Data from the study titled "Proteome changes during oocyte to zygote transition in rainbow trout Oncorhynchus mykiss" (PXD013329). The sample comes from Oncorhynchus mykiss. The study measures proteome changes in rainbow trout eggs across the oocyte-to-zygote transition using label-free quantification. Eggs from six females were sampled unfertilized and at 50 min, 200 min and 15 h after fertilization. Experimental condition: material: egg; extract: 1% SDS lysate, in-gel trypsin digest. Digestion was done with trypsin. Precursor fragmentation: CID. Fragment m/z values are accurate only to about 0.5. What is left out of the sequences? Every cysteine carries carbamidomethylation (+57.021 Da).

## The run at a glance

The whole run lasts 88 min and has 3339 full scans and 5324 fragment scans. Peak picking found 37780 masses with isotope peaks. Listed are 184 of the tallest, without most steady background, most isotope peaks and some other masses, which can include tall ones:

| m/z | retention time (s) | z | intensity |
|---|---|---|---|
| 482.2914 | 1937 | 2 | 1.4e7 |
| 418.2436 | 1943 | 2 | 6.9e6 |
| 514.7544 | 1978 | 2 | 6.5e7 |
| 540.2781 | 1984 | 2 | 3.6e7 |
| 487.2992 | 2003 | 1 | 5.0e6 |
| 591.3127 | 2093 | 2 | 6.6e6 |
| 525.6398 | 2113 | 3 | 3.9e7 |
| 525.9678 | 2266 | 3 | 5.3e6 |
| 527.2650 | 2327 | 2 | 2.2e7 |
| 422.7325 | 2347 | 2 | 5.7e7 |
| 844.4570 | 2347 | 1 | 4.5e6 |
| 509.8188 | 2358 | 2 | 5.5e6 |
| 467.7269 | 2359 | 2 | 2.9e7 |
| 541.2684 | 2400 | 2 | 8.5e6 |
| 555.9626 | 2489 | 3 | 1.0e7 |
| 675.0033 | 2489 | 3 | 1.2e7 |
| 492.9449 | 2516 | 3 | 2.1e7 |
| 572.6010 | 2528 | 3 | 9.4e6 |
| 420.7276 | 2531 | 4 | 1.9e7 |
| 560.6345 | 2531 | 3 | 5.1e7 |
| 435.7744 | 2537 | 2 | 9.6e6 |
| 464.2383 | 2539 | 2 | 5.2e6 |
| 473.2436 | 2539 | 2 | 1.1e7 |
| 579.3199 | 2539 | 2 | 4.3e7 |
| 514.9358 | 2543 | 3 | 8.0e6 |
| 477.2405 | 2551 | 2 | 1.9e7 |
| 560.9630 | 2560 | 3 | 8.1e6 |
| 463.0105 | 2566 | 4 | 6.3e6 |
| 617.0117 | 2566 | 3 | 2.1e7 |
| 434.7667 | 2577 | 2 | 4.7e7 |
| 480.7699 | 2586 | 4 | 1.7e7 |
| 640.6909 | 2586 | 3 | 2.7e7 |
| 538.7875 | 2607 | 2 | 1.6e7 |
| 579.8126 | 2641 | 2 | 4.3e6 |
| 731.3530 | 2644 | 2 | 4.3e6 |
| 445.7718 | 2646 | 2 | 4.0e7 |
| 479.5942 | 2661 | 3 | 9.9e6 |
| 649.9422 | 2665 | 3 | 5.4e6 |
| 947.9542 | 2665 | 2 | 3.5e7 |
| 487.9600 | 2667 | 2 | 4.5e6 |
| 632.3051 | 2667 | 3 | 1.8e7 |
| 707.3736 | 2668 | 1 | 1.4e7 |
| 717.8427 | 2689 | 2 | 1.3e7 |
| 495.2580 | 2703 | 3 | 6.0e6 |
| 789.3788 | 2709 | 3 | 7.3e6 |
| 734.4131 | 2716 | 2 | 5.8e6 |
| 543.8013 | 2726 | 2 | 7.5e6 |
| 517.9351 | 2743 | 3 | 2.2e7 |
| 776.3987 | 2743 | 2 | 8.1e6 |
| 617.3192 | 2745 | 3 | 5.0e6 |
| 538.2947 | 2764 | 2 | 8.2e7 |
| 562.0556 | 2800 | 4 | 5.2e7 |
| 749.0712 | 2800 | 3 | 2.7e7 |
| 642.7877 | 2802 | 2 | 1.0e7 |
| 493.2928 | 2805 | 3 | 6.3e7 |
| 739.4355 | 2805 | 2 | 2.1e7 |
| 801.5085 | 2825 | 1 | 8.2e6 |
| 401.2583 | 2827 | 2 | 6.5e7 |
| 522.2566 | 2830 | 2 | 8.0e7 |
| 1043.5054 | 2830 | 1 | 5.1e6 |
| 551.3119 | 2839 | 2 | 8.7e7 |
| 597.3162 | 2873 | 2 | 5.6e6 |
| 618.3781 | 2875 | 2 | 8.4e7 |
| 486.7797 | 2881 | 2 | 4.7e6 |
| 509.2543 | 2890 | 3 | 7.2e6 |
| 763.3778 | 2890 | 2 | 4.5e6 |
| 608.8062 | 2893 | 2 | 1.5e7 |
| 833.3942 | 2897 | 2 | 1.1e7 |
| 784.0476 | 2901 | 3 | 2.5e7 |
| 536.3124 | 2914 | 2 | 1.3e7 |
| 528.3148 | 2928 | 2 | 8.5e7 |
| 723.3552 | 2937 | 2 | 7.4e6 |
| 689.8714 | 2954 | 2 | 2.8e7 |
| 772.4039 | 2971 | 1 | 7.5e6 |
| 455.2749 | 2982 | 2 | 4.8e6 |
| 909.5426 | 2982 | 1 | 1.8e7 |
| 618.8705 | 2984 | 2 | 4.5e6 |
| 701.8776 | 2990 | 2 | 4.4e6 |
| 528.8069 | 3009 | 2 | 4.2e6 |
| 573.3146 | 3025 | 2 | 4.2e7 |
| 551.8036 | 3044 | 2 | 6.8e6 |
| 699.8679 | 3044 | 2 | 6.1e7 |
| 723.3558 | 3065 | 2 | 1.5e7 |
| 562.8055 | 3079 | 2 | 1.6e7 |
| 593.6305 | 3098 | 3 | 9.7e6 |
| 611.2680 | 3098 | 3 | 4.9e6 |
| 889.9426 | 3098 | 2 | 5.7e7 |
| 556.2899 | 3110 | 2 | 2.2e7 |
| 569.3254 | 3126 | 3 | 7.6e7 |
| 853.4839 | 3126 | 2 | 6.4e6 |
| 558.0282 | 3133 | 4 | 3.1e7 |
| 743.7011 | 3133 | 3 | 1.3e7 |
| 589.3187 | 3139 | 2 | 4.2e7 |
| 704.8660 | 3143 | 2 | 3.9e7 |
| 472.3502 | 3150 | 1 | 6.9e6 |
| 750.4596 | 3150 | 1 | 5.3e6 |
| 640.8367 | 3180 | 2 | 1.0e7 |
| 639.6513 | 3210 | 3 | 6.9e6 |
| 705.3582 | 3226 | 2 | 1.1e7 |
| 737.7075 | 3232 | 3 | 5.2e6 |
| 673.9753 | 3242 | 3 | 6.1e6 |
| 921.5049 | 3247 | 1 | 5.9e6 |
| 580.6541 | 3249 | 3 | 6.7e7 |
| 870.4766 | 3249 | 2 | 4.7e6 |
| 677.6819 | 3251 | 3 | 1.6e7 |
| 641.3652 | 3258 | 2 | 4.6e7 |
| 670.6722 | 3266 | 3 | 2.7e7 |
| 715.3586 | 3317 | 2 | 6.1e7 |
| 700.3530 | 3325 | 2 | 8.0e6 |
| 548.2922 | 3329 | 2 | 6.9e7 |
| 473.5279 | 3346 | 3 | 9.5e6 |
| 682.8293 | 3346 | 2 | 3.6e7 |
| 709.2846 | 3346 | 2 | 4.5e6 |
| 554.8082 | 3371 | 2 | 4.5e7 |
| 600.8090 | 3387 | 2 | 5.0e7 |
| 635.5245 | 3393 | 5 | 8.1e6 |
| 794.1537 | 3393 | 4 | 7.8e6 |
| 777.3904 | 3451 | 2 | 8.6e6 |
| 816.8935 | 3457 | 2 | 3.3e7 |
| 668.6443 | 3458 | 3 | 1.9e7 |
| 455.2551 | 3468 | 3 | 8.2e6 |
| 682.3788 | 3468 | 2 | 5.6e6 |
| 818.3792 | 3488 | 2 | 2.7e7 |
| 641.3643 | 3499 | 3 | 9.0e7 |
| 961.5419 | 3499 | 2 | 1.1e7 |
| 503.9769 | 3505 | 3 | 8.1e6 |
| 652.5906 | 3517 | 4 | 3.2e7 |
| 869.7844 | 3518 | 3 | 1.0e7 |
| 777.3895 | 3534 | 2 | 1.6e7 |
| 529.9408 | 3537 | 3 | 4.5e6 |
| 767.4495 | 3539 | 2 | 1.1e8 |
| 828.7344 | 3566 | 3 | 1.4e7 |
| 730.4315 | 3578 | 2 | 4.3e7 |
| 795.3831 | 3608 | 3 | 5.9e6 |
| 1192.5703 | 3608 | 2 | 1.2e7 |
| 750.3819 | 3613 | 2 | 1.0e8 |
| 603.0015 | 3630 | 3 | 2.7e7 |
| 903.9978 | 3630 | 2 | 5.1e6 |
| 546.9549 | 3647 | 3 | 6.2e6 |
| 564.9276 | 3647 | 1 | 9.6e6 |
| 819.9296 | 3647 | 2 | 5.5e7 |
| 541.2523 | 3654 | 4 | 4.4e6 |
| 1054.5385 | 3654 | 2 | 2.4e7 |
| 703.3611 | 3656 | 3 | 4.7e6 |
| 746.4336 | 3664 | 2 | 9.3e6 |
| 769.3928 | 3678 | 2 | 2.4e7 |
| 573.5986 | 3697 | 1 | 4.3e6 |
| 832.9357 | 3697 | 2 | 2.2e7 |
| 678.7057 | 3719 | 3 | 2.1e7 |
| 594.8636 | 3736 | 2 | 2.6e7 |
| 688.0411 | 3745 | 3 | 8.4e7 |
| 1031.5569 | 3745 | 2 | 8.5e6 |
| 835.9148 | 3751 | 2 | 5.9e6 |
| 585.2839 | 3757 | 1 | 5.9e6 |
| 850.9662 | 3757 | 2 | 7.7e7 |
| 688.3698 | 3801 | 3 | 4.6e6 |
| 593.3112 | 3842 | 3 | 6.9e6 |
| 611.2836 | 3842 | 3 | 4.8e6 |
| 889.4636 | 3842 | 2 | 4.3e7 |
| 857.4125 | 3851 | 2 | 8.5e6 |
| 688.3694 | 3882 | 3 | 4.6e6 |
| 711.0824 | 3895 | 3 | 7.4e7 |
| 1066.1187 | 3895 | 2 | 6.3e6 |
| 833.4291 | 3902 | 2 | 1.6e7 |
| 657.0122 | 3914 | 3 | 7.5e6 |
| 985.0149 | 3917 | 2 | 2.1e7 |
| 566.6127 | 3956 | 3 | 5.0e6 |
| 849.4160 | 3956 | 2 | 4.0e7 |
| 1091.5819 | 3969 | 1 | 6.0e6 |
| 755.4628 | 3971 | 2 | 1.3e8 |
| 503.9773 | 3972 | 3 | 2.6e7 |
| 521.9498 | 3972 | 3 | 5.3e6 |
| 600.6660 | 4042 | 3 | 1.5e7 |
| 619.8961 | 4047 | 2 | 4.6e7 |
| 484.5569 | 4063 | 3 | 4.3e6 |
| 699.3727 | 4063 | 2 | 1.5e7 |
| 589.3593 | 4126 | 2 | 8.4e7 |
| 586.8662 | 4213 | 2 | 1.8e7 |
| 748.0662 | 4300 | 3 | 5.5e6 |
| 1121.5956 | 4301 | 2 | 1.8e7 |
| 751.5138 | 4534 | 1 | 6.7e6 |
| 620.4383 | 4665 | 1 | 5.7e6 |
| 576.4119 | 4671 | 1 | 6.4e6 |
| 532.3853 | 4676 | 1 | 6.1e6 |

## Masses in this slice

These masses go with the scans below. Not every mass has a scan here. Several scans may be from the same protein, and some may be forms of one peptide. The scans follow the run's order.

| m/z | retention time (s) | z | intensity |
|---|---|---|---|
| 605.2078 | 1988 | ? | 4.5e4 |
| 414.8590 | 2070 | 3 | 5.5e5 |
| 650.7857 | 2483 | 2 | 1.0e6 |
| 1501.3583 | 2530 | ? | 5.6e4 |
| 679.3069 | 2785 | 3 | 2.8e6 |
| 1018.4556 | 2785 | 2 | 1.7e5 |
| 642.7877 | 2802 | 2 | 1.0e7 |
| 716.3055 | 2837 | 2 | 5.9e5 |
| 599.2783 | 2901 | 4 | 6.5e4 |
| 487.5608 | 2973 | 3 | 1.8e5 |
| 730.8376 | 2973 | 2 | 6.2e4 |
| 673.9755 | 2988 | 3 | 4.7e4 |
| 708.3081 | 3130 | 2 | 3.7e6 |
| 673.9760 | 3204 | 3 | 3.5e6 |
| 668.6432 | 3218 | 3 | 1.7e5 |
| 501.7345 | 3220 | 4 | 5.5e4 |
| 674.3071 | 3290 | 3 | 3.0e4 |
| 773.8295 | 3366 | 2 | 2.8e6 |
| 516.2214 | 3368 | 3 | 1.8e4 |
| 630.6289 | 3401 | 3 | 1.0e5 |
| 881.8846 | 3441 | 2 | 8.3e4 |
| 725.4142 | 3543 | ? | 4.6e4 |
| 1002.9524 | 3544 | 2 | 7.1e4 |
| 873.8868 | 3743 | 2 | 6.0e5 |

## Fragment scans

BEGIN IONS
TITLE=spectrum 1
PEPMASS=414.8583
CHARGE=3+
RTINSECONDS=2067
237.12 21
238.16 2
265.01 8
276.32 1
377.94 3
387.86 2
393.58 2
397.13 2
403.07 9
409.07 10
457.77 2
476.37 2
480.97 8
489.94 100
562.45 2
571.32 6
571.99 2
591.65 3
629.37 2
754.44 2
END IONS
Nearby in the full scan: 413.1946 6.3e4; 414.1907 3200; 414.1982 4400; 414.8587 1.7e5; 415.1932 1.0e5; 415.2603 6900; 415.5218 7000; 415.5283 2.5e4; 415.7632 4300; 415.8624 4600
Fragment matches: 754.44 y6+, 377.94 y6++, 489.94 y8++, 571.32 y9++, 265.01 b2+, 480.97 y8-H2O++, 562.45 y9-H2O++, 237.12 a2+, 409.07 parent-H2O+++
Proposed peptides:
1) TYSHMM(ox)SLTR: weak, 55%
2) TYSHM(ox)MSLTR: weak, 45%
Same sequence; the site is what is uncertain.
From: Vitellogenin (vtg1, Q92093)

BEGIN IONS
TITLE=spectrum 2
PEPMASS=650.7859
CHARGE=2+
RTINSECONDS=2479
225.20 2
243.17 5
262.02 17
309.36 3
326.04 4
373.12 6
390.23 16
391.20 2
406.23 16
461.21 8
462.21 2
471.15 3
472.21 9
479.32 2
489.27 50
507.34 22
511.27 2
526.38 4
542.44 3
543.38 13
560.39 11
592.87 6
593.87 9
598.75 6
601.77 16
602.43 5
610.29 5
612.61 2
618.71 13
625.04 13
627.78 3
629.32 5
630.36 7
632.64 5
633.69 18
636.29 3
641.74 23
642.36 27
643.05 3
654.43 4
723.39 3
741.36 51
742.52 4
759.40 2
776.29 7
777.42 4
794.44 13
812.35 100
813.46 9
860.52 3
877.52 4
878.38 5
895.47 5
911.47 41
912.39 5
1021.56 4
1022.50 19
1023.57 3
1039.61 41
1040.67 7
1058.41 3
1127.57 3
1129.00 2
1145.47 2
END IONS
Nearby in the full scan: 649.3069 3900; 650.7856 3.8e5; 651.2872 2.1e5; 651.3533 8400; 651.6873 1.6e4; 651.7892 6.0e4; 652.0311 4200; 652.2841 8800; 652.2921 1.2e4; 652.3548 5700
Fragment matches: 243.17 y2+, 406.23 y3+, 507.34 y4+, 654.43 y5+, 741.36 y6+, 812.35 y7+, 911.47 y8+, 1039.61 y9+, 593.87 y10++, 262.02 b2+, 390.23 b3+, 489.27 b4+, 560.39 b5+, 794.44 b7+, 895.47 b8+, 1058.41 b9+, 1145.47 b10+, 225.20 y2-H2O+, 636.29 y5-H2O+, 723.39 y6-H2O+, 1021.56 y9-H2O+, 1022.50 y9-NH3+, 373.12 b3-NH3+, 472.21 b4-NH3+, 542.44 b5-H2O+, 629.32 b6-H2O+, 630.36 b6-NH3+, 877.52 b8-H2O+, 878.38 b8-NH3+, 1127.57 b10-H2O+, 461.21 a4+, 641.74 parent-H2O++, 391.20 b3+ iso1, 742.52 y6+ iso1, 813.46 y7+ iso1, 912.39 y8+ iso1, 1023.57 y9-NH3+ iso1, 1040.67 y9+ iso1
Proposed peptides:
1) NM(ox)QVASFTYSH: very strong, 99%
From: Vitellogenin (vtg1, Q92093)

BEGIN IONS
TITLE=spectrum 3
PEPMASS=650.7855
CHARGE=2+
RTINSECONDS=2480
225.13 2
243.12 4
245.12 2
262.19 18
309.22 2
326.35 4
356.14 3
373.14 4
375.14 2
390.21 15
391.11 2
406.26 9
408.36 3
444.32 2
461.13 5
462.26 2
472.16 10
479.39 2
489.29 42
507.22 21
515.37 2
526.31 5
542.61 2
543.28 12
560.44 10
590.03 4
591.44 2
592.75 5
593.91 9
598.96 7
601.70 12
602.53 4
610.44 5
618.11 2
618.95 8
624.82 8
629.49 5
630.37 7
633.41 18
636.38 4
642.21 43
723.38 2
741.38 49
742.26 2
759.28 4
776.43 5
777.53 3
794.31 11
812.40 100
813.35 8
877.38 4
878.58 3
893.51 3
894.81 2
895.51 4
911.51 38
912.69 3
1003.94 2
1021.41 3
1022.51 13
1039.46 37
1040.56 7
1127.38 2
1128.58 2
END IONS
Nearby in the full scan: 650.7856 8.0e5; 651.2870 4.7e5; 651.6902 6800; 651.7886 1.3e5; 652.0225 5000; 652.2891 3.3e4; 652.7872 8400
The same precursor as scan 2 and at about the same time. Shared peaks include scan 2's y2+, y3+, y4+, y6+, y7+, y8+, y9+ and y10++.
Fragment matches: 243.12 y2+, 406.26 y3+, 507.22 y4+, 741.38 y6+, 812.40 y7+, 911.51 y8+, 1039.46 y9+, 593.91 y10++, 262.19 b2+, 390.21 b3+, 489.29 b4+, 560.44 b5+, 794.31 b7+, 895.51 b8+, 225.13 y2-H2O+, 636.38 y5-H2O+, 723.38 y6-H2O+, 893.51 y8-H2O+, 1022.51 y9-NH3+, 245.12 b2-NH3+, 373.14 b3-NH3+, 472.16 b4-NH3+, 543.28 b5-NH3+, 630.37 b6-NH3+, 776.43 b7-H2O+, 877.38 b8-H2O+, 642.21 parent-H2O++, 391.11 b3+ iso1, 742.26 y6+ iso1, 813.35 y7+ iso1, 912.69 y8+ iso1
Proposed peptides:
1) NM(ox)QVASFTYSH: very strong, 99%
From: Vitellogenin (vtg1, Q92093)

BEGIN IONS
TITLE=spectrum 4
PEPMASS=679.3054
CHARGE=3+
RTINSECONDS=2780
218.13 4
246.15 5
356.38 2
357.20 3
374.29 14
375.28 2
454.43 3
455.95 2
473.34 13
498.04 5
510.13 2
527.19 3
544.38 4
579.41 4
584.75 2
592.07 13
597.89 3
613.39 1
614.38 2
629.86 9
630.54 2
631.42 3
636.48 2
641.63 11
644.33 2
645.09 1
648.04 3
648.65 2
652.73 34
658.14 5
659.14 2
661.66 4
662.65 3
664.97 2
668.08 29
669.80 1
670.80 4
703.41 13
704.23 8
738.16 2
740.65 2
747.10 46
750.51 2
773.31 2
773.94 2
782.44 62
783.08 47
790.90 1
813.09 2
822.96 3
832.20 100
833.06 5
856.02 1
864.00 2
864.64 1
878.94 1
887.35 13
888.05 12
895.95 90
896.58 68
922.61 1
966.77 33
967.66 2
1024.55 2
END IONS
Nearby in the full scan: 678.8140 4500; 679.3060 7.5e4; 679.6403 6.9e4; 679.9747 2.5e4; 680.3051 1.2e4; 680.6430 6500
Fragment matches: 454.43 y7++, 498.04 y8++, 579.41 y9++, 629.86 y10++, 703.41 y11++, 747.10 y12++, 782.44 y13++, 832.20 y14++, 895.95 y15++, 641.63 y16+++, 246.15 b2+, 374.29 b3+, 473.34 b4+, 544.38 b5+, 631.42 b6+, 357.20 b3-NH3+, 218.13 a2+, 592.07 y15-H2O+++ or y15-NH3+++, 887.35 y15-H2O++ or y15-NH3++, 375.28 b3+ iso1
Proposed peptides:
1) NMQVASFTYSHM(ox)M(ox)SLTR: strong, 90%
From: Vitellogenin (vtg1, Q92093)

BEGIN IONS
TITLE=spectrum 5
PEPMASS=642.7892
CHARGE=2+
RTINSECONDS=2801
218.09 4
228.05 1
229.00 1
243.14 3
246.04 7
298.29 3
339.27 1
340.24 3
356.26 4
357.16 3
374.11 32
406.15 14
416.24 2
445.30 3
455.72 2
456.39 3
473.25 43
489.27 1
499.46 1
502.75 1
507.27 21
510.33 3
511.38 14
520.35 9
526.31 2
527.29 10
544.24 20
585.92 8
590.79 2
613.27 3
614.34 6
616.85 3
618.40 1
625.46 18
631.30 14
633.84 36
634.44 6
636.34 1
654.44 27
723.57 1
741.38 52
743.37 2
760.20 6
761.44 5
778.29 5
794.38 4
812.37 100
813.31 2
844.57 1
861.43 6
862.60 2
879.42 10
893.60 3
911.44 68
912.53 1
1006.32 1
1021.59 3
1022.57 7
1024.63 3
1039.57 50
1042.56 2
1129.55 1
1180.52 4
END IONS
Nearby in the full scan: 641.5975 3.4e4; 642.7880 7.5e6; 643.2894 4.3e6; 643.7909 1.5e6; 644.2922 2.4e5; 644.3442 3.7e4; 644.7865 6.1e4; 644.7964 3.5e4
Relative to scan 3, the neutral mass is about 15.99 Da lighter. Recurring here: scan 3's y2+, y3+, y4+, y6+, y7+, y8+ and y9+. Shifted by that mass: scan 3's b2+ to 246.04, b3+ to 374.11, b4+ to 473.25, b5+ to 544.24, b7+ to 778.29.
Fragment matches: 243.14 y2+, 406.15 y3+, 507.27 y4+, 654.44 y5+, 741.38 y6+, 812.37 y7+, 911.44 y8+, 1039.57 y9+, 520.35 y9++, 585.92 y10++, 246.04 b2+, 374.11 b3+, 473.25 b4+, 544.24 b5+, 631.30 b6+, 778.29 b7+, 879.42 b8+, 1042.56 b9+, 1129.55 b10+, 794.38 y7-H2O+, 1021.59 y9-H2O+, 1022.57 y9-NH3+, 511.38 y9-H2O++, 228.05 b2-H2O+, 356.26 b3-H2O+, 526.31 b5-H2O+, 527.29 b5-NH3+, 613.27 b6-H2O+, 614.34 b6-NH3+, 861.43 b8-H2O+, 218.09 a2+, 445.30 a4+, 633.84 parent-H2O++, 813.31 y7+ iso1, 862.60 b8-H2O+ iso1, 912.53 y8+ iso1
Proposed peptides:
1) NMQVASFTYSH: very strong, 99%
From: Vitellogenin (vtg1, Q92093)

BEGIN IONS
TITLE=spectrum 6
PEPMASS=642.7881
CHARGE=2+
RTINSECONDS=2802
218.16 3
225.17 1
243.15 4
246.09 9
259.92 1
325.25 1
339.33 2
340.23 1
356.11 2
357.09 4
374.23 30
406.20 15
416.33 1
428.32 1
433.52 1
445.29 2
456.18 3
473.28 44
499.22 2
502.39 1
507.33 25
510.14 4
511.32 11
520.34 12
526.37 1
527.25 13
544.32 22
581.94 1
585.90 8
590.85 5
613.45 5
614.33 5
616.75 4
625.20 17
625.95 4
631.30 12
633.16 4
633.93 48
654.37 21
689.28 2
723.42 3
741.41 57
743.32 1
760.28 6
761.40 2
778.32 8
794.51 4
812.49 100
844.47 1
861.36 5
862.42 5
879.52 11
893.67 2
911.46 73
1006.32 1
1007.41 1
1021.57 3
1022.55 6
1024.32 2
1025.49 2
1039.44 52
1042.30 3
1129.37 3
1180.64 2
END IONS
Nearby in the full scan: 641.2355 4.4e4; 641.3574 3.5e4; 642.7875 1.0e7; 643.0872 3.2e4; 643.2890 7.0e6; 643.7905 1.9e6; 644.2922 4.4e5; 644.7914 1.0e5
The same precursor as scan 5 and at about the same time. Recurring here: that scan's y4+, y5+, y6+, y7+, y8+, y9+, y9++ and y10++.
Fragment matches: 243.15 y2+, 406.20 y3+, 507.33 y4+, 654.37 y5+, 741.41 y6+, 812.49 y7+, 911.46 y8+, 1039.44 y9+, 520.34 y9++, 585.90 y10++, 246.09 b2+, 374.23 b3+, 473.28 b4+, 544.32 b5+, 631.30 b6+, 778.32 b7+, 879.52 b8+, 723.42 y6-H2O+, 794.51 y7-H2O+, 1021.57 y9-H2O+, 1022.55 y9-NH3+, 511.32 y9-H2O++, 357.09 b3-NH3+, 527.25 b5-NH3+, 613.45 b6-H2O+, 614.33 b6-NH3+, 861.36 b8-H2O+, 218.16 a2+, 445.29 a4+, 633.93 parent-H2O++
Proposed peptides:
1) NMQVASFTYSH: very strong, 99%
From: Vitellogenin (vtg1, Q92093)

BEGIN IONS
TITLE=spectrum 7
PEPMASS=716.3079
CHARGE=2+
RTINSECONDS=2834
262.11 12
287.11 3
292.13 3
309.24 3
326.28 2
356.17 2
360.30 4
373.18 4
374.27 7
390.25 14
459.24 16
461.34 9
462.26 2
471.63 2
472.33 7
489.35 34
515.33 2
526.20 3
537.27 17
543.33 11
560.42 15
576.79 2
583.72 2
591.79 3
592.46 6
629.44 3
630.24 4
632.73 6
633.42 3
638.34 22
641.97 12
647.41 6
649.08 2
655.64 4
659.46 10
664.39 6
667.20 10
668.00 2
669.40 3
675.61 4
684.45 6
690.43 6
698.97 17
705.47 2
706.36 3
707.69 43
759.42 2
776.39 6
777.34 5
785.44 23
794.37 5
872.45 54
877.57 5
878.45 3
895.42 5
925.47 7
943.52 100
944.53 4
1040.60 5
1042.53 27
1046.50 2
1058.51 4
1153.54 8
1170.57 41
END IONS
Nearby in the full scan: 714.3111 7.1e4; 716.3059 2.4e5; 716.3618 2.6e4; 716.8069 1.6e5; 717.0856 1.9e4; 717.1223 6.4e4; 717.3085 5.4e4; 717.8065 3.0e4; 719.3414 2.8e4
Compared with scan 2, this peptide measures about 131.04 Da heavier. Shared peaks include scan 2's b2+, b3+, b4+, b5+, b7+, b8+ and b9+. Shifted by that mass: that scan's y2+ to 374.27 (y3+ here), y3+ to 537.27 (y4+ here), y4+ to 638.34 (y5+ here), y5+ to 785.44 (y6+ here), y6+ to 872.45 (y7+ here).
Fragment matches: 287.11 y2+, 374.27 y3+, 537.27 y4+, 638.34 y5+, 785.44 y6+, 872.45 y7+, 943.52 y8+, 1042.53 y9+, 1170.57 y10+, 659.46 y11++, 262.11 b2+, 390.25 b3+, 489.35 b4+, 560.42 b5+, 647.41 b6+, 794.37 b7+, 895.42 b8+, 1058.51 b9+, 641.97 b11++, 356.17 y3-H2O+, 925.47 y8-H2O+, 1153.54 y10-NH3+, 373.18 b3-NH3+, 543.33 b5-NH3+, 629.44 b6-H2O+, 776.39 b7-H2O+, 877.57 b8-H2O+, 1040.60 b9-H2O+, 461.34 a4+, 707.69 parent-H2O++, 944.53 y8+ iso1
Proposed peptides:
1) NM(ox)QVASFTYSHM: very strong, 99%
From: Vitellogenin (vtg1, Q92093)

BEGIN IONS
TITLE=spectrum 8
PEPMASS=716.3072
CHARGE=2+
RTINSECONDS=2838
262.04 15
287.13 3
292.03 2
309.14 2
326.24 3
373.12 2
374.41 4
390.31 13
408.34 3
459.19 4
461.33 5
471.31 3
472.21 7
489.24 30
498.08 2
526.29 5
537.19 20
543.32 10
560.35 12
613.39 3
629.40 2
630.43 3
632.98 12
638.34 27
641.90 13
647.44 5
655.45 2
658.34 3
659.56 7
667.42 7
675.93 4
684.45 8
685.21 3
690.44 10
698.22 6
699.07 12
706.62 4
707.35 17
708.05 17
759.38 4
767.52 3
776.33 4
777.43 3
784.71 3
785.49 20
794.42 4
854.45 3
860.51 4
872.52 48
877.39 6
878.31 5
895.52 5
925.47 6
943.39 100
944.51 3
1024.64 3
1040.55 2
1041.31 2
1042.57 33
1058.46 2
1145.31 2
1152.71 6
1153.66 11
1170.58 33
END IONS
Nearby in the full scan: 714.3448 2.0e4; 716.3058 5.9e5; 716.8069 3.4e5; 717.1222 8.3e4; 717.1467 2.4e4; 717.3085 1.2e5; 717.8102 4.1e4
The same precursor as scan 7 and at about the same time. Shared peaks include that scan's y3+, y4+, y5+, y6+, y7+, y8+, y9+ and y10+.
Fragment matches: 287.13 y2+, 374.41 y3+, 537.19 y4+, 638.34 y5+, 785.49 y6+, 872.52 y7+, 943.39 y8+, 1042.57 y9+, 1170.58 y10+, 262.04 b2+, 390.31 b3+, 489.24 b4+, 560.35 b5+, 647.44 b6+, 794.42 b7+, 895.52 b8+, 1058.46 b9+, 641.90 b11++, 767.52 y6-H2O+, 854.45 y7-H2O+, 925.47 y8-H2O+, 1024.64 y9-H2O+, 1152.71 y10-H2O+, 1153.66 y10-NH3+, 373.12 b3-NH3+, 471.31 b4-H2O+, 543.32 b5-NH3+, 629.40 b6-H2O+, 630.43 b6-NH3+, 776.33 b7-H2O+, 877.39 b8-H2O+, 1040.55 b9-H2O+, 461.33 a4+, 707.35 parent-H2O++, 944.51 y8+ iso1
Proposed peptides:
1) NM(ox)QVASFTYSHM: very strong, 99%
From: Vitellogenin (vtg1, Q92093)

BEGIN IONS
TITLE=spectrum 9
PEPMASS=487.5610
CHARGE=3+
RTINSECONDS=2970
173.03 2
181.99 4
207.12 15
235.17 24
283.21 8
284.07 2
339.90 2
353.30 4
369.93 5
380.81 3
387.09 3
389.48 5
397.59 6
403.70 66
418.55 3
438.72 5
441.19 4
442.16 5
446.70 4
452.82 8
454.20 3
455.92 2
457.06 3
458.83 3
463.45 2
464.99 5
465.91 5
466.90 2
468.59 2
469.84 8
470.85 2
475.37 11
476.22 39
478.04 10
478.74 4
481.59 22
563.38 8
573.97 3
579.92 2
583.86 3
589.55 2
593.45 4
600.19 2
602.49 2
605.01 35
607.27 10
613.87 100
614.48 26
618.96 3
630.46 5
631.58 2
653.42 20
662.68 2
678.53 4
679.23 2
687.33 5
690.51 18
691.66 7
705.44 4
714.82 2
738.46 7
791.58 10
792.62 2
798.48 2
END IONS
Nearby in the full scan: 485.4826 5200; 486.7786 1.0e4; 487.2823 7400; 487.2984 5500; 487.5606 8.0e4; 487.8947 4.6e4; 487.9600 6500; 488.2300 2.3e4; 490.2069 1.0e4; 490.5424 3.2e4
Fragment matches: 476.22 y4+, 607.27 y5+, 738.46 y6+, 563.38 y9++, 613.87 y10++, 687.33 y11++, 235.17 b2+, 593.45 b10++, 605.01 y10-H2O++, 403.70 y10-H2O+++, 207.12 a2+
Proposed peptides:
1) SFTYSHMMSLTR: very strong, 99%
From: Vitellogenin (vtg1, Q92093)

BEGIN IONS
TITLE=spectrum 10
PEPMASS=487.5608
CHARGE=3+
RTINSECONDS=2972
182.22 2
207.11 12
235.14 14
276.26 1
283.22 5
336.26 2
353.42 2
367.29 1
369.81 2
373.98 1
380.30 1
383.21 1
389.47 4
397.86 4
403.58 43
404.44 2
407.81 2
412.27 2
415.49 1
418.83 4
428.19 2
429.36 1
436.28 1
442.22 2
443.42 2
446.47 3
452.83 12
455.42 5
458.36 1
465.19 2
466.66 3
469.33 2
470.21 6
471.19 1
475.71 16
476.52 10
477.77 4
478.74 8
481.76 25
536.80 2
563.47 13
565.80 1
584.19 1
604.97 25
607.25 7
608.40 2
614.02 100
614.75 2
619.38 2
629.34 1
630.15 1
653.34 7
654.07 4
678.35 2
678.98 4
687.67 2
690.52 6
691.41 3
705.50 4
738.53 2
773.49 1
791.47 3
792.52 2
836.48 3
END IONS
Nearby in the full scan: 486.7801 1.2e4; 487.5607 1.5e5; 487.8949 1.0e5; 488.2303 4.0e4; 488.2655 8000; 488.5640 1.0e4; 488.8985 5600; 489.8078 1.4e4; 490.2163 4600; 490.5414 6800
The same precursor as scan 9 and at about the same time. Recurring here: that scan's b2+, y6+, y9++, y10++ and y11++.
Fragment matches: 389.47 y3+, 738.53 y6+, 563.47 y9++, 614.02 y10++, 687.67 y11++, 235.14 b2+, 604.97 y10-H2O++, 452.83 y11-H2O+++, 836.48 b7-H2O+, 207.11 a2+
Proposed peptides:
1) SFTYSHMMSLTR: very strong, 99%
From: Vitellogenin (vtg1, Q92093)

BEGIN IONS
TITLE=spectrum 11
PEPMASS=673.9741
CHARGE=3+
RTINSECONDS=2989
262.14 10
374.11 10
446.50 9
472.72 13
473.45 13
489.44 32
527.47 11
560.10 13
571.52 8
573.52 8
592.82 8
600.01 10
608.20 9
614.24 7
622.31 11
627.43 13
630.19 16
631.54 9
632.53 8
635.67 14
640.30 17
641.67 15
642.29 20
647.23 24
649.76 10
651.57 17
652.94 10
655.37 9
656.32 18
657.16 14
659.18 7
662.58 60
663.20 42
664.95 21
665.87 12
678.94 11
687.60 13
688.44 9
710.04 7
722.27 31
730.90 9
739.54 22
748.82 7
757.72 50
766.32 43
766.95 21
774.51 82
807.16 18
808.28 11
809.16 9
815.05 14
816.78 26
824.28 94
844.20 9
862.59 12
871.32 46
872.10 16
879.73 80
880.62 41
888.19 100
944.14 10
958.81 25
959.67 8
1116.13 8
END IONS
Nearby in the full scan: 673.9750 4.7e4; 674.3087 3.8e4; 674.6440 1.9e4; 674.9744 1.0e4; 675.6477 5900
Fragment matches: 614.24 y10++, 687.60 y11++, 730.90 y12++, 766.32 y13++, 879.73 y15++, 262.14 b2+, 489.44 b4+, 560.10 b5+, 647.23 b6+, 573.52 b10++, 641.67 b11++, 816.78 b14++, 630.19 b6-NH3+ or y16-H2O+++
Proposed peptides:
1) NM(ox)QVASFTYSHMMSLTR: very weak, 35%
2) NMQVASFTYSHM(ox)MSLTR: very weak, 10%
3) NMQVASFTYSHMM(ox)SLTR: very weak, 5%
4) another sequence or form: weak, 50%
Same sequence; the site is what is uncertain.
From: Vitellogenin (vtg1, Q92093), if the peptide is right

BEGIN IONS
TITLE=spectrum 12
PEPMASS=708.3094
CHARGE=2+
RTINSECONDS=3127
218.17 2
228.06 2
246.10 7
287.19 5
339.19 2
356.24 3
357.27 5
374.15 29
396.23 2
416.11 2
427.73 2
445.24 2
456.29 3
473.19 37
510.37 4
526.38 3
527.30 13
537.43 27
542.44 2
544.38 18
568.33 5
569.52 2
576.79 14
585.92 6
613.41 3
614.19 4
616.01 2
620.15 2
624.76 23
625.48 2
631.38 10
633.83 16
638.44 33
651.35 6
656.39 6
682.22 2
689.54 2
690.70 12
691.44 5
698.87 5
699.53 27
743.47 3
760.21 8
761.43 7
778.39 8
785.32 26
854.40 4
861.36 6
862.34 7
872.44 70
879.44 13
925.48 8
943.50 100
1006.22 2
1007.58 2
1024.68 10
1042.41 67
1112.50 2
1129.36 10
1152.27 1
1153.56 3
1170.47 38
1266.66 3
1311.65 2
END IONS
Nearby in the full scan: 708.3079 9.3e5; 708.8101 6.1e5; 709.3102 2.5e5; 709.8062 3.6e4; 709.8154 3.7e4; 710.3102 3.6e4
Relative to scan 8, this peptide measures about 16.00 Da lighter. Shared peaks include that scan's y2+, y4+, y5+, y6+, y7+, y8+, y9+ and y10+. Shifted by that mass: scan 8's b2+ to 246.10, b4+ to 473.19, b5+ to 544.38, b6+ to 631.38, b7+ to 778.39.
Fragment matches: 287.19 y2+, 537.43 y4+, 638.44 y5+, 785.32 y6+, 872.44 y7+, 943.50 y8+, 1042.41 y9+, 1170.47 y10+, 585.92 y10++, 651.35 y11++, 246.10 b2+, 473.19 b4+, 544.38 b5+, 631.38 b6+, 778.39 b7+, 879.44 b8+, 1129.36 b10+, 1266.66 b11+, 633.83 b11++, 854.40 y7-H2O+, 925.48 y8-H2O+, 1153.56 y10-NH3+, 576.79 y10-H2O++, 228.06 b2-H2O+, 357.27 b3-NH3+, 456.29 b4-NH3+, 526.38 b5-H2O+, 527.30 b5-NH3+, 613.41 b6-H2O+, 614.19 b6-NH3+, 760.21 b7-H2O+, 861.36 b8-H2O+, 862.34 b8-NH3+, 374.15 y3+ or b3+, 699.53 parent-H2O++
Proposed peptides:
1) NMQVASFTYSHM: very strong, 99%
From: Vitellogenin (vtg1, Q92093)

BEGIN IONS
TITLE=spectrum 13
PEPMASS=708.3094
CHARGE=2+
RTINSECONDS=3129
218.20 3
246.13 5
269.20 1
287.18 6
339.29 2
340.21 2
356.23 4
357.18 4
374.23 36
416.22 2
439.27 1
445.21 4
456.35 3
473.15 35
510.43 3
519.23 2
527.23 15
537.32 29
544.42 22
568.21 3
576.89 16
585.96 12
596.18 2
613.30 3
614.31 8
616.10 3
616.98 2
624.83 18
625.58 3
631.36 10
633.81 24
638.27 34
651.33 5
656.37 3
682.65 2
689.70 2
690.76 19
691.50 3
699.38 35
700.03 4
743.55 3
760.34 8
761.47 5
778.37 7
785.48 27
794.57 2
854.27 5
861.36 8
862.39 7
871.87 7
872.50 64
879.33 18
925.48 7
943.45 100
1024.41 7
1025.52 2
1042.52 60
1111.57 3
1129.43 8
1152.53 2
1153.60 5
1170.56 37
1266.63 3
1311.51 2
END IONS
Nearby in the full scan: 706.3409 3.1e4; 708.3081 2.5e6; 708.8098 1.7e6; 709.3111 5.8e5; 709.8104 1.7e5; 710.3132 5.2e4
Same precursor as scan 12 and at about the same time. Recurring here: scan 12's y5+, y6+, y7+, y8+, y9+, y10+, y10++ and y11++.
Fragment matches: 287.18 y2+, 537.32 y4+, 638.27 y5+, 785.48 y6+, 872.50 y7+, 943.45 y8+, 1042.52 y9+, 1170.56 y10+, 585.96 y10++, 651.33 y11++, 246.13 b2+, 473.15 b4+, 544.42 b5+, 631.36 b6+, 778.37 b7+, 879.33 b8+, 1129.43 b10+, 1266.63 b11+, 633.81 b11++, 269.20 y2-H2O+, 519.23 y4-H2O+, 925.48 y8-H2O+, 1152.53 y10-H2O+, 1153.60 y10-NH3+, 576.89 y10-H2O++, 456.35 b4-NH3+, 527.23 b5-NH3+, 613.30 b6-H2O+, 614.31 b6-NH3+, 760.34 b7-H2O+, 861.36 b8-H2O+, 1111.57 b10-H2O+, 624.83 b11-H2O++, 218.20 a2+, 445.21 a4+, 374.23 y3+ or b3+, 699.38 parent-H2O++
Proposed peptides:
1) NMQVASFTYSHM: very strong, 99%
From: Vitellogenin (vtg1, Q92093)

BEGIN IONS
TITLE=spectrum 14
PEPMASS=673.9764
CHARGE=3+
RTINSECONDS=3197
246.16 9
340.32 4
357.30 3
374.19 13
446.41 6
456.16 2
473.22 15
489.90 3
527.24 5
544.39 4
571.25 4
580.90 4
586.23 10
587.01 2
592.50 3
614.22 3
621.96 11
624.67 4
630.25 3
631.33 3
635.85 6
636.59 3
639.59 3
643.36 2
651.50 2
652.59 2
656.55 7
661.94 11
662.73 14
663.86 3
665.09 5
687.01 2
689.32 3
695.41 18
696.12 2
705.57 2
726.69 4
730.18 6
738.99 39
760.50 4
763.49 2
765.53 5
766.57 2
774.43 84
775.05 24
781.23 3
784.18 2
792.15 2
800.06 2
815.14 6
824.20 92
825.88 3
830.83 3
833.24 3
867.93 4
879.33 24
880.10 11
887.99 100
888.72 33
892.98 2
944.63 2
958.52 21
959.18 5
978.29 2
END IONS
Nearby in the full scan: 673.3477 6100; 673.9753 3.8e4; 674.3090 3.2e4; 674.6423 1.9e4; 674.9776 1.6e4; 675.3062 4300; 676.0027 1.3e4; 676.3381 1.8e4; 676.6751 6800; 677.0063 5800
Relative to scan 4, this peptide measures about 15.99 Da lighter. Recurring here: scan 4's b2+, b3+, b4+ and b5+. Moved by the same mass, divided by the ion's charge: that scan's y8++ to 489.90, y9++ to 571.25, y10++ to 621.96, y11++ to 695.41, y12++ to 738.99.
Fragment matches: 489.90 y8++, 571.25 y9++, 621.96 y10++, 695.41 y11++, 738.99 y12++, 774.43 y13++, 824.20 y14++, 887.99 y15++, 246.16 b2+, 374.19 b3+, 473.22 b4+, 544.39 b5+, 879.33 b8+, 527.24 b5-NH3+
Proposed peptides:
1) NMQVASFTYSHM(ox)MSLTR: weak, 50%
2) NMQVASFTYSHMM(ox)SLTR: weak, 50%
Same sequence; the site is what is uncertain.
From: Vitellogenin (vtg1, Q92093)

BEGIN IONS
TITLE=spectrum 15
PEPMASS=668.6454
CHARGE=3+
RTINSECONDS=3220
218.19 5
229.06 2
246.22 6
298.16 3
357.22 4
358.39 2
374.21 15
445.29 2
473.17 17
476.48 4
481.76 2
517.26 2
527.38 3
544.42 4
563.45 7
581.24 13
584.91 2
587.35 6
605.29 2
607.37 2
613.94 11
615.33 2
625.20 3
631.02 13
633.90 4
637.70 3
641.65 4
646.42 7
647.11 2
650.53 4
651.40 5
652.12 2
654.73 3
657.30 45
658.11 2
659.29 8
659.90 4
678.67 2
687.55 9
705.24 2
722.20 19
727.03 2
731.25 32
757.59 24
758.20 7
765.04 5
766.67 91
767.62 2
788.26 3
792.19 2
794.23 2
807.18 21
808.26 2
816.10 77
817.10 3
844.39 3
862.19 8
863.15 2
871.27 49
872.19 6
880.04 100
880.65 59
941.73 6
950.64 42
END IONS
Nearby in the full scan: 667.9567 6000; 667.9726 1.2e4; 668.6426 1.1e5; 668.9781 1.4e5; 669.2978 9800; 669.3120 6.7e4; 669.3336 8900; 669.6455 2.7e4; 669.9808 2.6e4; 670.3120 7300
Compared with scan 4, the neutral mass is about 31.98 Da lighter. The peaks in common include that scan's b2+, b3+ and b4+. Shifted by that mass, divided by the ion's charge: scan 4's y9++ to 563.45, y10++ to 613.94, y11++ to 687.55, y12++ to 731.25, y13++ to 766.67.
Fragment matches: 607.37 y5+, 563.45 y9++, 613.94 y10++, 687.55 y11++, 731.25 y12++, 766.67 y13++, 816.10 y14++, 880.04 y15++, 246.22 b2+, 374.21 b3+, 473.17 b4+, 633.90 b11++, 765.04 b13++, 757.59 y13-H2O++, 807.18 y14-H2O++, 229.06 b2-NH3+, 218.19 a2+, 631.02 y16+++ or b6+, 722.20 y12-H2O++ or y12-NH3++
Proposed peptides:
1) NMQVASFTYSHMMSLTR: very strong, 99%
From: Vitellogenin (vtg1, Q92093)

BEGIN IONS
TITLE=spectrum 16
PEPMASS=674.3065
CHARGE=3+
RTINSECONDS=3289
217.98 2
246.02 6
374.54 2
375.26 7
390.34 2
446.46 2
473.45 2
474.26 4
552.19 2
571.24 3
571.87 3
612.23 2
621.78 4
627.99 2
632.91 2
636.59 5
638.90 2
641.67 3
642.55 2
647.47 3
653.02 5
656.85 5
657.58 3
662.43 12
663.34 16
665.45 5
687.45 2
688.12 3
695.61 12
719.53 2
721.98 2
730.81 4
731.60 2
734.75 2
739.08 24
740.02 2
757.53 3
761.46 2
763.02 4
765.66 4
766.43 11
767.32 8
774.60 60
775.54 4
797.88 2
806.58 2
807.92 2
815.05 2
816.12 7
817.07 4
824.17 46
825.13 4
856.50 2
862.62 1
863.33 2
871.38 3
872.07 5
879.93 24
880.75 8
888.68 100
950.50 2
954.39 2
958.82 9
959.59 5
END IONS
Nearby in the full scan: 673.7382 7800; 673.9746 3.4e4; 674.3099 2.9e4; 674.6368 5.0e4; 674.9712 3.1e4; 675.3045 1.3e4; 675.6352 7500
Relative to scan 4, the neutral mass is about 15.00 Da lighter. Recurring here: that scan's b2+. Shifted by that mass, divided by the ion's charge: scan 4's y11++ to 695.61, y13++ to 774.60, y15++ to 888.68.
Fragment matches: 621.78 y10++, 695.61 y11++, 739.08 y12++, 774.60 y13++, 824.17 y14++, 888.68 y15++, 246.02 b2+, 375.26 b3+, 474.26 b4+
Proposed peptides:
1) NMQ(deam)VASFTYSHM(ox)MSLTR: weak, 55%
2) NMQ(deam)VASFTYSHMM(ox)SLTR: weak, 40%
Same sequence; the site is what is uncertain.
From: Vitellogenin (vtg1, Q92093)

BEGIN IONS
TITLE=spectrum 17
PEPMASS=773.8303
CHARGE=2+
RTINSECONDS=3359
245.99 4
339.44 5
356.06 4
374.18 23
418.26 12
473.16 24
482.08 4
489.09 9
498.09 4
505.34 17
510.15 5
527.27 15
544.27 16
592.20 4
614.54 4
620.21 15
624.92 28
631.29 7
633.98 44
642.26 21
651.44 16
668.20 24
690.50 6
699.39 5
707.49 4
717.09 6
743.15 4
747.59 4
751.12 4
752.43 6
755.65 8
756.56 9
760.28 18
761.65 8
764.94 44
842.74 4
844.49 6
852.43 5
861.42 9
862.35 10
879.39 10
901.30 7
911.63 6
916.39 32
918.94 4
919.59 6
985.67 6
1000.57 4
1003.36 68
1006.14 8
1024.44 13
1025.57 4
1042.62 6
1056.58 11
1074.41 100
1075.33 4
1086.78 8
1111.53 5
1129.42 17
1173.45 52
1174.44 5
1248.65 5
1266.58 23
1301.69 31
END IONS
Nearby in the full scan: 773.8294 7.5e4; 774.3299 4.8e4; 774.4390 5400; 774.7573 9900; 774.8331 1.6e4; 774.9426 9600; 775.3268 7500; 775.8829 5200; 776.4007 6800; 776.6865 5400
Compared with scan 12, this peptide measures about 131.04 Da heavier. The peaks in common include that scan's b2+, b4+, b5+, b6+, b8+, b10+, b11+ and b11++. Shifted by that mass: scan 12's y2+ to 418.26 (y3+ here), y4+ to 668.20 (y5+ here), y6+ to 916.39 (y7+ here), y7+ to 1003.36 (y8+ here), y8+ to 1074.41 (y9+ here).
Fragment matches: 418.26 y3+, 505.34 y4+, 668.20 y5+, 916.39 y7+, 1003.36 y8+, 1074.41 y9+, 1173.45 y10+, 1301.69 y11+, 651.44 y11++, 245.99 b2+, 374.18 b3+, 473.16 b4+, 544.27 b5+, 631.29 b6+, 879.39 b8+, 1042.62 b9+, 1129.42 b10+, 1266.58 b11+, 633.98 b11++, 642.26 y11-H2O++, 356.06 b3-H2O+, 527.27 b5-NH3+, 760.28 b7-H2O+, 861.42 b8-H2O+, 862.35 b8-NH3+, 1024.44 b9-H2O+, 1111.53 b10-H2O+, 1248.65 b11-H2O+, 764.94 parent-H2O++, 1075.33 y9+ iso1, 1174.44 y10+ iso1
Proposed peptides:
1) NMQVASFTYSHMM: very strong, 99%
From: Vitellogenin (vtg1, Q92093)

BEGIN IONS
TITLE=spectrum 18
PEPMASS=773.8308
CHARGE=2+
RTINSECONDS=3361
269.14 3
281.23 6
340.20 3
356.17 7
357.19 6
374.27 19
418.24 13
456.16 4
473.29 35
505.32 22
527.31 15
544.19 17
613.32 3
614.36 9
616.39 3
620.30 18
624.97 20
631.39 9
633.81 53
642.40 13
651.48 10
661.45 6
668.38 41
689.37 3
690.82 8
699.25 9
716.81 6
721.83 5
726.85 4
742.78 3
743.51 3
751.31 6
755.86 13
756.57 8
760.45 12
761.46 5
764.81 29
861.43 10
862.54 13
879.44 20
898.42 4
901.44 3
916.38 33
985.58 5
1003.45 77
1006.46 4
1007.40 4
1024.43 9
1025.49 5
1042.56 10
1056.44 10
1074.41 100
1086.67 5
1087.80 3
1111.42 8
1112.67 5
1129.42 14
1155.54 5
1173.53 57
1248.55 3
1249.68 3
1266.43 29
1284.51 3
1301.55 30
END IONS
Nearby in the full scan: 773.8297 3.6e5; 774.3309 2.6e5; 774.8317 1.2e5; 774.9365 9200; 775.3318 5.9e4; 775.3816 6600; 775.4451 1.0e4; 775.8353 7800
Same precursor as scan 17 and at about the same time. Shared peaks include that scan's y4+, y5+, y7+, y8+, y9+, y10+, y11+ and y11++.
Fragment matches: 281.23 y2+, 418.24 y3+, 505.32 y4+, 668.38 y5+, 916.38 y7+, 1003.45 y8+, 1074.41 y9+, 1173.53 y10+, 1301.55 y11+, 651.48 y11++, 716.81 y12++, 374.27 b3+, 473.29 b4+, 544.19 b5+, 631.39 b6+, 879.44 b8+, 1042.56 b9+, 1129.42 b10+, 1266.43 b11+, 633.81 b11++, 699.25 b12++, 751.31 y6-H2O+, 898.42 y7-H2O+, 1056.44 y9-H2O+, 1155.54 y10-H2O+, 1284.51 y11-NH3+, 642.40 y11-H2O++, 356.17 b3-H2O+, 456.16 b4-NH3+, 527.31 b5-NH3+, 613.32 b6-H2O+, 614.36 b6-NH3+, 760.45 b7-H2O+, 861.43 b8-H2O+, 862.54 b8-NH3+, 1024.43 b9-H2O+, 1111.42 b10-H2O+, 1112.67 b10-NH3+, 1248.55 b11-H2O+, 764.81 parent-H2O++
Proposed peptides:
1) NMQVASFTYSHMM: very strong, 99%
From: Vitellogenin (vtg1, Q92093)

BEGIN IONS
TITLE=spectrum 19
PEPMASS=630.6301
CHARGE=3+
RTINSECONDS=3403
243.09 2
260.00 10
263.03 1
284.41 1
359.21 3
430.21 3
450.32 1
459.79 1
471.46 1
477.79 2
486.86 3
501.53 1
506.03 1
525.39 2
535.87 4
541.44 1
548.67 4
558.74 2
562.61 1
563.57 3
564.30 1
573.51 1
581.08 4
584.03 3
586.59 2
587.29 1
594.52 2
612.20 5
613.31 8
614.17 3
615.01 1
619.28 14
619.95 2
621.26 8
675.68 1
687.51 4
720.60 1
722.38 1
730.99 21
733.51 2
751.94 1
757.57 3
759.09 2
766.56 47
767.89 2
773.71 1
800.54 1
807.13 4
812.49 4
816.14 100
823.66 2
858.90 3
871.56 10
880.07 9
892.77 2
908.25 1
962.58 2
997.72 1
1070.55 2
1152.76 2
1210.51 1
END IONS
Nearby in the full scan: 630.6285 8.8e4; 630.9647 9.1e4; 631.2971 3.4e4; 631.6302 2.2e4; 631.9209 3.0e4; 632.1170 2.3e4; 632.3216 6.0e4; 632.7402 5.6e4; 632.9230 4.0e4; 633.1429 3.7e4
Relative to scan 15, the neutral mass is about 114.05 Da lighter. The peaks in common include scan 15's y9++, y11++, y12++, y13++, y14++ and y15++. Moved by the same mass: that scan's b3+ to 260.00 (b2+ here), b4+ to 359.21 (b3+ here).
Fragment matches: 563.57 y9++, 687.51 y11++, 730.99 y12++, 766.56 y13++, 816.14 y14++, 880.07 y15++, 260.00 b2+, 359.21 b3+, 430.21 b4+, 757.57 y13-H2O++, 243.09 b2-NH3+
Proposed peptides:
1) MQVASFTYSHMMSLTR: very strong, 99%
From: Vitellogenin (vtg1, Q92093)

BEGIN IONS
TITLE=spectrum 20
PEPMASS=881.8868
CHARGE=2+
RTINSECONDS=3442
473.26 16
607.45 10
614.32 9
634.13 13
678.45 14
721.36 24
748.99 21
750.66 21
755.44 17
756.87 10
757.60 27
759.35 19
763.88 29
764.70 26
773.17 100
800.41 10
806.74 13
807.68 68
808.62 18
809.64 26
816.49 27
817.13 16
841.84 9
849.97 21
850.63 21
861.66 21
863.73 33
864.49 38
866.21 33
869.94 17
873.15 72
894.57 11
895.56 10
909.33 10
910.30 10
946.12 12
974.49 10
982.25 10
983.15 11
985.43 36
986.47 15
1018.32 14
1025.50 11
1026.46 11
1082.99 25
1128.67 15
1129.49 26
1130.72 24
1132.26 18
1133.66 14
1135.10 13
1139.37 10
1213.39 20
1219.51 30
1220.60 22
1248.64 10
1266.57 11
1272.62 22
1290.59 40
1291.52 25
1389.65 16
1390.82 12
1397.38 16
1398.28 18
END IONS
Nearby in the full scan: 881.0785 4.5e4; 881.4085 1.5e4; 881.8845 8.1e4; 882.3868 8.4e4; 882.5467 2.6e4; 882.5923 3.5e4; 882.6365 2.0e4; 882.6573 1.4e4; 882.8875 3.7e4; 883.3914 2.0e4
Compared with scan 18, the neutral mass is about 216.11 Da heavier. Shared peaks include that scan's b4+, b10+ and b11+. Moved by the same mass, divided by the ion's charge: scan 18's y4+ to 721.36 (y6+ here), y8+ to 1219.51 (y10+ here), y9+ to 1290.59 (y11+ here), y10+ to 1389.65 (y12+ here), y11++ to 759.35 (y13++ here).
Fragment matches: 721.36 y6+, 985.43 y8+, 1219.51 y10+, 1290.59 y11+, 1389.65 y12+, 759.35 y13++, 473.26 b4+, 1129.49 b10+, 1266.57 b11+, 773.17 b13++, 614.32 b6-NH3+, 1025.50 b9-NH3+, 1248.64 b11-H2O+, 873.15 parent-H2O++, 986.47 y8+ iso1, 1220.60 y10+ iso1, 1291.52 y11+ iso1, 1390.82 y12+ iso1
Proposed peptides:
1) NMQVASFTYSHMM(ox)SL: moderate, 70%
2) NMQVASFTYSHM(ox)MSL: very weak, 30%
Same sequence; the site is what is uncertain.
From: Vitellogenin (vtg1, Q92093)

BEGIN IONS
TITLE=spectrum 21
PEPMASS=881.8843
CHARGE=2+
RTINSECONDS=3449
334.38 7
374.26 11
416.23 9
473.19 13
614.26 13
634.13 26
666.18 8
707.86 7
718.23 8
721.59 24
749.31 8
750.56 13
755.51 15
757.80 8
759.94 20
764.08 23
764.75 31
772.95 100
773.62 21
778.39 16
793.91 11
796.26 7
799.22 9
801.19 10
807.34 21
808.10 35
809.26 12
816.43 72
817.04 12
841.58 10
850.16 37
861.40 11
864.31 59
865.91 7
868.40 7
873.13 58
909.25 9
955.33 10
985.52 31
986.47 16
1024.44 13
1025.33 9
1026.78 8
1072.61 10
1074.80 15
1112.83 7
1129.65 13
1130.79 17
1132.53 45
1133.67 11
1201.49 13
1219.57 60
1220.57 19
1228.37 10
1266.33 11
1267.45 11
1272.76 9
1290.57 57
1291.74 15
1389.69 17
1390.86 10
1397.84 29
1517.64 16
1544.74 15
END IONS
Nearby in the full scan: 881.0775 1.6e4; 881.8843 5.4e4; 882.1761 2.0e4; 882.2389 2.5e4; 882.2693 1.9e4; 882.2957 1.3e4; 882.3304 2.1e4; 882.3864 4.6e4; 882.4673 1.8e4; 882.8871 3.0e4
Against scan 18, the neutral mass is about 216.11 Da heavier. Recurring here: that scan's b3+, b4+ and b10+. Moved by the same mass: scan 18's y7+ to 1132.53 (y9+ here), y8+ to 1219.57 (y10+ here), y9+ to 1290.57 (y11+ here), y10+ to 1389.69 (y12+ here), y11+ to 1517.64 (y13+ here).
Fragment matches: 985.52 y8+, 1132.53 y9+, 1219.57 y10+, 1290.57 y11+, 1389.69 y12+, 1517.64 y13+, 374.26 b3+, 473.19 b4+, 778.39 b7+, 1129.65 b10+, 1544.74 b13+, 772.95 b13++, 816.43 b14++, 614.26 b6-NH3+, 861.40 b8-H2O+, 1024.44 b9-H2O+, 873.13 parent-H2O++, 986.47 y8+ iso1, 1025.33 b9-H2O+ iso1, 1133.67 y9+ iso1, 1220.57 y10+ iso1, 1291.74 y11+ iso1, 1390.86 y12+ iso1
Proposed peptides:
1) NMQVASFTYSHMM(ox)SL: moderate, 65%
2) NMQVASFTYSHM(ox)MSL: very weak, 30%
Same sequence; the site is what is uncertain.
From: Vitellogenin (vtg1, Q92093)

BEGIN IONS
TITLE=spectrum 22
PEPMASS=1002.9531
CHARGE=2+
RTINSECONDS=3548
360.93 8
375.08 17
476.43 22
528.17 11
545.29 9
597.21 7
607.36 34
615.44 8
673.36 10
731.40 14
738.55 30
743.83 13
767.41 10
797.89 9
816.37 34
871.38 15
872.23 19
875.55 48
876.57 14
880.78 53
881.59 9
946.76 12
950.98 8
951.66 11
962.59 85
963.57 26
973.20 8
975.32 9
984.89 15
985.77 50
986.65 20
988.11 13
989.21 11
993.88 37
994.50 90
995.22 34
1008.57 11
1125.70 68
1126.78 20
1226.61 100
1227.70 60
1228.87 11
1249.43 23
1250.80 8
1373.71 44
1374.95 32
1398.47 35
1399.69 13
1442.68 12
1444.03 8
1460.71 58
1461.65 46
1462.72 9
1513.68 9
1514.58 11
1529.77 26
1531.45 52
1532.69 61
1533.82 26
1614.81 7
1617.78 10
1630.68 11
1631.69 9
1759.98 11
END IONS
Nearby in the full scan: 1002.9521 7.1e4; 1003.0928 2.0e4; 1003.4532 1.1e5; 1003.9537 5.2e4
Relative to scan 19, the neutral mass is about 115.02 Da heavier. Recurring here: that scan's y14++. Moved by the same mass: that scan's b2+ to 375.08 (b3+ here), b4+ to 545.29 (b5+ here).
Fragment matches: 476.43 y4+, 607.36 y5+, 738.55 y6+, 875.55 y7+, 962.59 y8+, 1125.70 y9+, 1226.61 y10+, 1373.71 y11+, 1460.71 y12+, 1630.68 y14+, 816.37 y14++, 1759.98 y15+, 880.78 y15++, 375.08 b3+, 545.29 b5+, 1398.47 b12+, 1529.77 b13+, 1442.68 y12-H2O+, 528.17 b5-NH3+, 615.44 b6-NH3+, 1250.80 b11-NH3+, 993.88 parent-H2O++, 876.57 y7+ iso1, 963.57 y8+ iso1, 1126.78 y9+ iso1, 1227.70 y10+ iso1, 1461.65 y12+ iso1, 1631.69 y14+ iso1
Proposed peptides:
1) NMQ(deam)VASFTYSHMMSLTR: weak, 50%
2) N(deam)MQVASFTYSHMMSLTR: weak, 40%
Same sequence; the site is what is uncertain.
From: Vitellogenin (vtg1, Q92093)

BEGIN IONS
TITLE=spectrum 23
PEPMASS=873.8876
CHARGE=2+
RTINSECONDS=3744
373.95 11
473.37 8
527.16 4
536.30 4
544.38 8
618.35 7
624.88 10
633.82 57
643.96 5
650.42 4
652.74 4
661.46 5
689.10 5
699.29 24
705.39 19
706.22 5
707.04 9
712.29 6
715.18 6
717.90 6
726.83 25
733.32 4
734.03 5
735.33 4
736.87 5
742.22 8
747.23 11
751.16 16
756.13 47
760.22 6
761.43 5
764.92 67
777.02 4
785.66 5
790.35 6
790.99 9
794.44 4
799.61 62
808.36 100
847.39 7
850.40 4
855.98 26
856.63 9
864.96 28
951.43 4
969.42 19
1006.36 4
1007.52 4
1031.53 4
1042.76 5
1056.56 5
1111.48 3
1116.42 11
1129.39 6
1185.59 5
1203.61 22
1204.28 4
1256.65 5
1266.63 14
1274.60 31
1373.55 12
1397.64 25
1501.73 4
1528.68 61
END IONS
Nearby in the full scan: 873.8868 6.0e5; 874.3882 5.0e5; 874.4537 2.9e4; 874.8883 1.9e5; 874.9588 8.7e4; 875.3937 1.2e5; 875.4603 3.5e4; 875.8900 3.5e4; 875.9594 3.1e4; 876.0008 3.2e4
Relative to scan 18, this peptide measures about 200.11 Da heavier. Recurring here: scan 18's b4+, b5+, b10+, b11+, b11++ and b12++. Shifted by that mass: that scan's y3+ to 618.35 (y5+ here), y4+ to 705.39 (y6+ here), y7+ to 1116.42 (y9+ here), y8+ to 1203.61 (y10+ here), y9+ to 1274.60 (y11+ here).
Fragment matches: 618.35 y5+, 705.39 y6+, 969.42 y8+, 1116.42 y9+, 1203.61 y10+, 1274.60 y11+, 1373.55 y12+, 1501.73 y13+, 473.37 b4+, 544.38 b5+, 1129.39 b10+, 1266.63 b11+, 633.82 b11++, 1397.64 b12+, 699.29 b12++, 1528.68 b13+, 764.92 b13++, 808.36 b14++, 850.40 y7-H2O+, 951.43 y8-H2O+, 1185.59 y10-H2O+, 1256.65 y11-H2O+, 527.16 b5-NH3+, 1111.48 b10-H2O+, 624.88 b11-H2O++, 799.61 b14-H2O++, 864.96 parent-H2O++, 706.22 y6+ iso1
Proposed peptides:
1) NMQVASFTYSHMMSL: very strong, 99%
From: Vitellogenin (vtg1, Q92093)

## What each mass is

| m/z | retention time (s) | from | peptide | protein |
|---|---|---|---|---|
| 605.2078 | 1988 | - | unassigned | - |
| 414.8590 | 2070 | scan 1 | TYSHMM(ox)SLTR (site uncertain) | vtg1 |
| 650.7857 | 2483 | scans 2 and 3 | NM(ox)QVASFTYSH | vtg1 |
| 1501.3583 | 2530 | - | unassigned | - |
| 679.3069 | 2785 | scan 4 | NMQVASFTYSHM(ox)M(ox)SLTR | vtg1 |
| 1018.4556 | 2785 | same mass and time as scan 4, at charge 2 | NMQVASFTYSHM(ox)M(ox)SLTR | vtg1 |
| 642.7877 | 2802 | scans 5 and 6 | NMQVASFTYSH | vtg1 |
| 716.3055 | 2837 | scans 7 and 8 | NM(ox)QVASFTYSHM | vtg1 |
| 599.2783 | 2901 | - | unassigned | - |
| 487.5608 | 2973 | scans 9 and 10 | SFTYSHMMSLTR | vtg1 |
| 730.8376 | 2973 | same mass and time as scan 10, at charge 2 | SFTYSHMMSLTR | vtg1 |
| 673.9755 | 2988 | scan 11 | NM(ox)QVASFTYSHMMSLTR (only a guess) | vtg1, if the peptide is right |
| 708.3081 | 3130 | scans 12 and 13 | NMQVASFTYSHM | vtg1 |
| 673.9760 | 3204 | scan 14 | NMQVASFTYSHM(ox)MSLTR (site uncertain) | vtg1 |
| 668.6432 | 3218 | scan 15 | NMQVASFTYSHMMSLTR | vtg1 |
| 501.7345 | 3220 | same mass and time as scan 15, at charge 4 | NMQVASFTYSHMMSLTR | vtg1 |
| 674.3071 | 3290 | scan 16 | NMQ(deam)VASFTYSHM(ox)MSLTR (site uncertain) | vtg1 |
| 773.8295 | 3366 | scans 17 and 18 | NMQVASFTYSHMM | vtg1 |
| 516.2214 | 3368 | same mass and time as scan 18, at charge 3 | NMQVASFTYSHMM | vtg1 |
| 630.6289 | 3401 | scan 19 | MQVASFTYSHMMSLTR | vtg1 |
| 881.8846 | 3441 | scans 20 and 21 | NMQVASFTYSHMM(ox)SL (site uncertain) | vtg1 |
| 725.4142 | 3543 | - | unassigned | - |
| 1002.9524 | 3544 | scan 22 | NMQ(deam)VASFTYSHMMSLTR (site uncertain) | vtg1 |
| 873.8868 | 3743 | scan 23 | NMQVASFTYSHMMSL | vtg1 |

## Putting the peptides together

- Scans 1, 2, 3, 4, 5, 6, 7, 8, 9, 10, 12, 13, 14, 15, 16, 17, 18, 19, 20, 21, 22 and 23: 8 peptides of Vitellogenin (vtg1, Q92093). These scans cover residues 580-596 of its 1659 residues. Scan 11 may belong here too.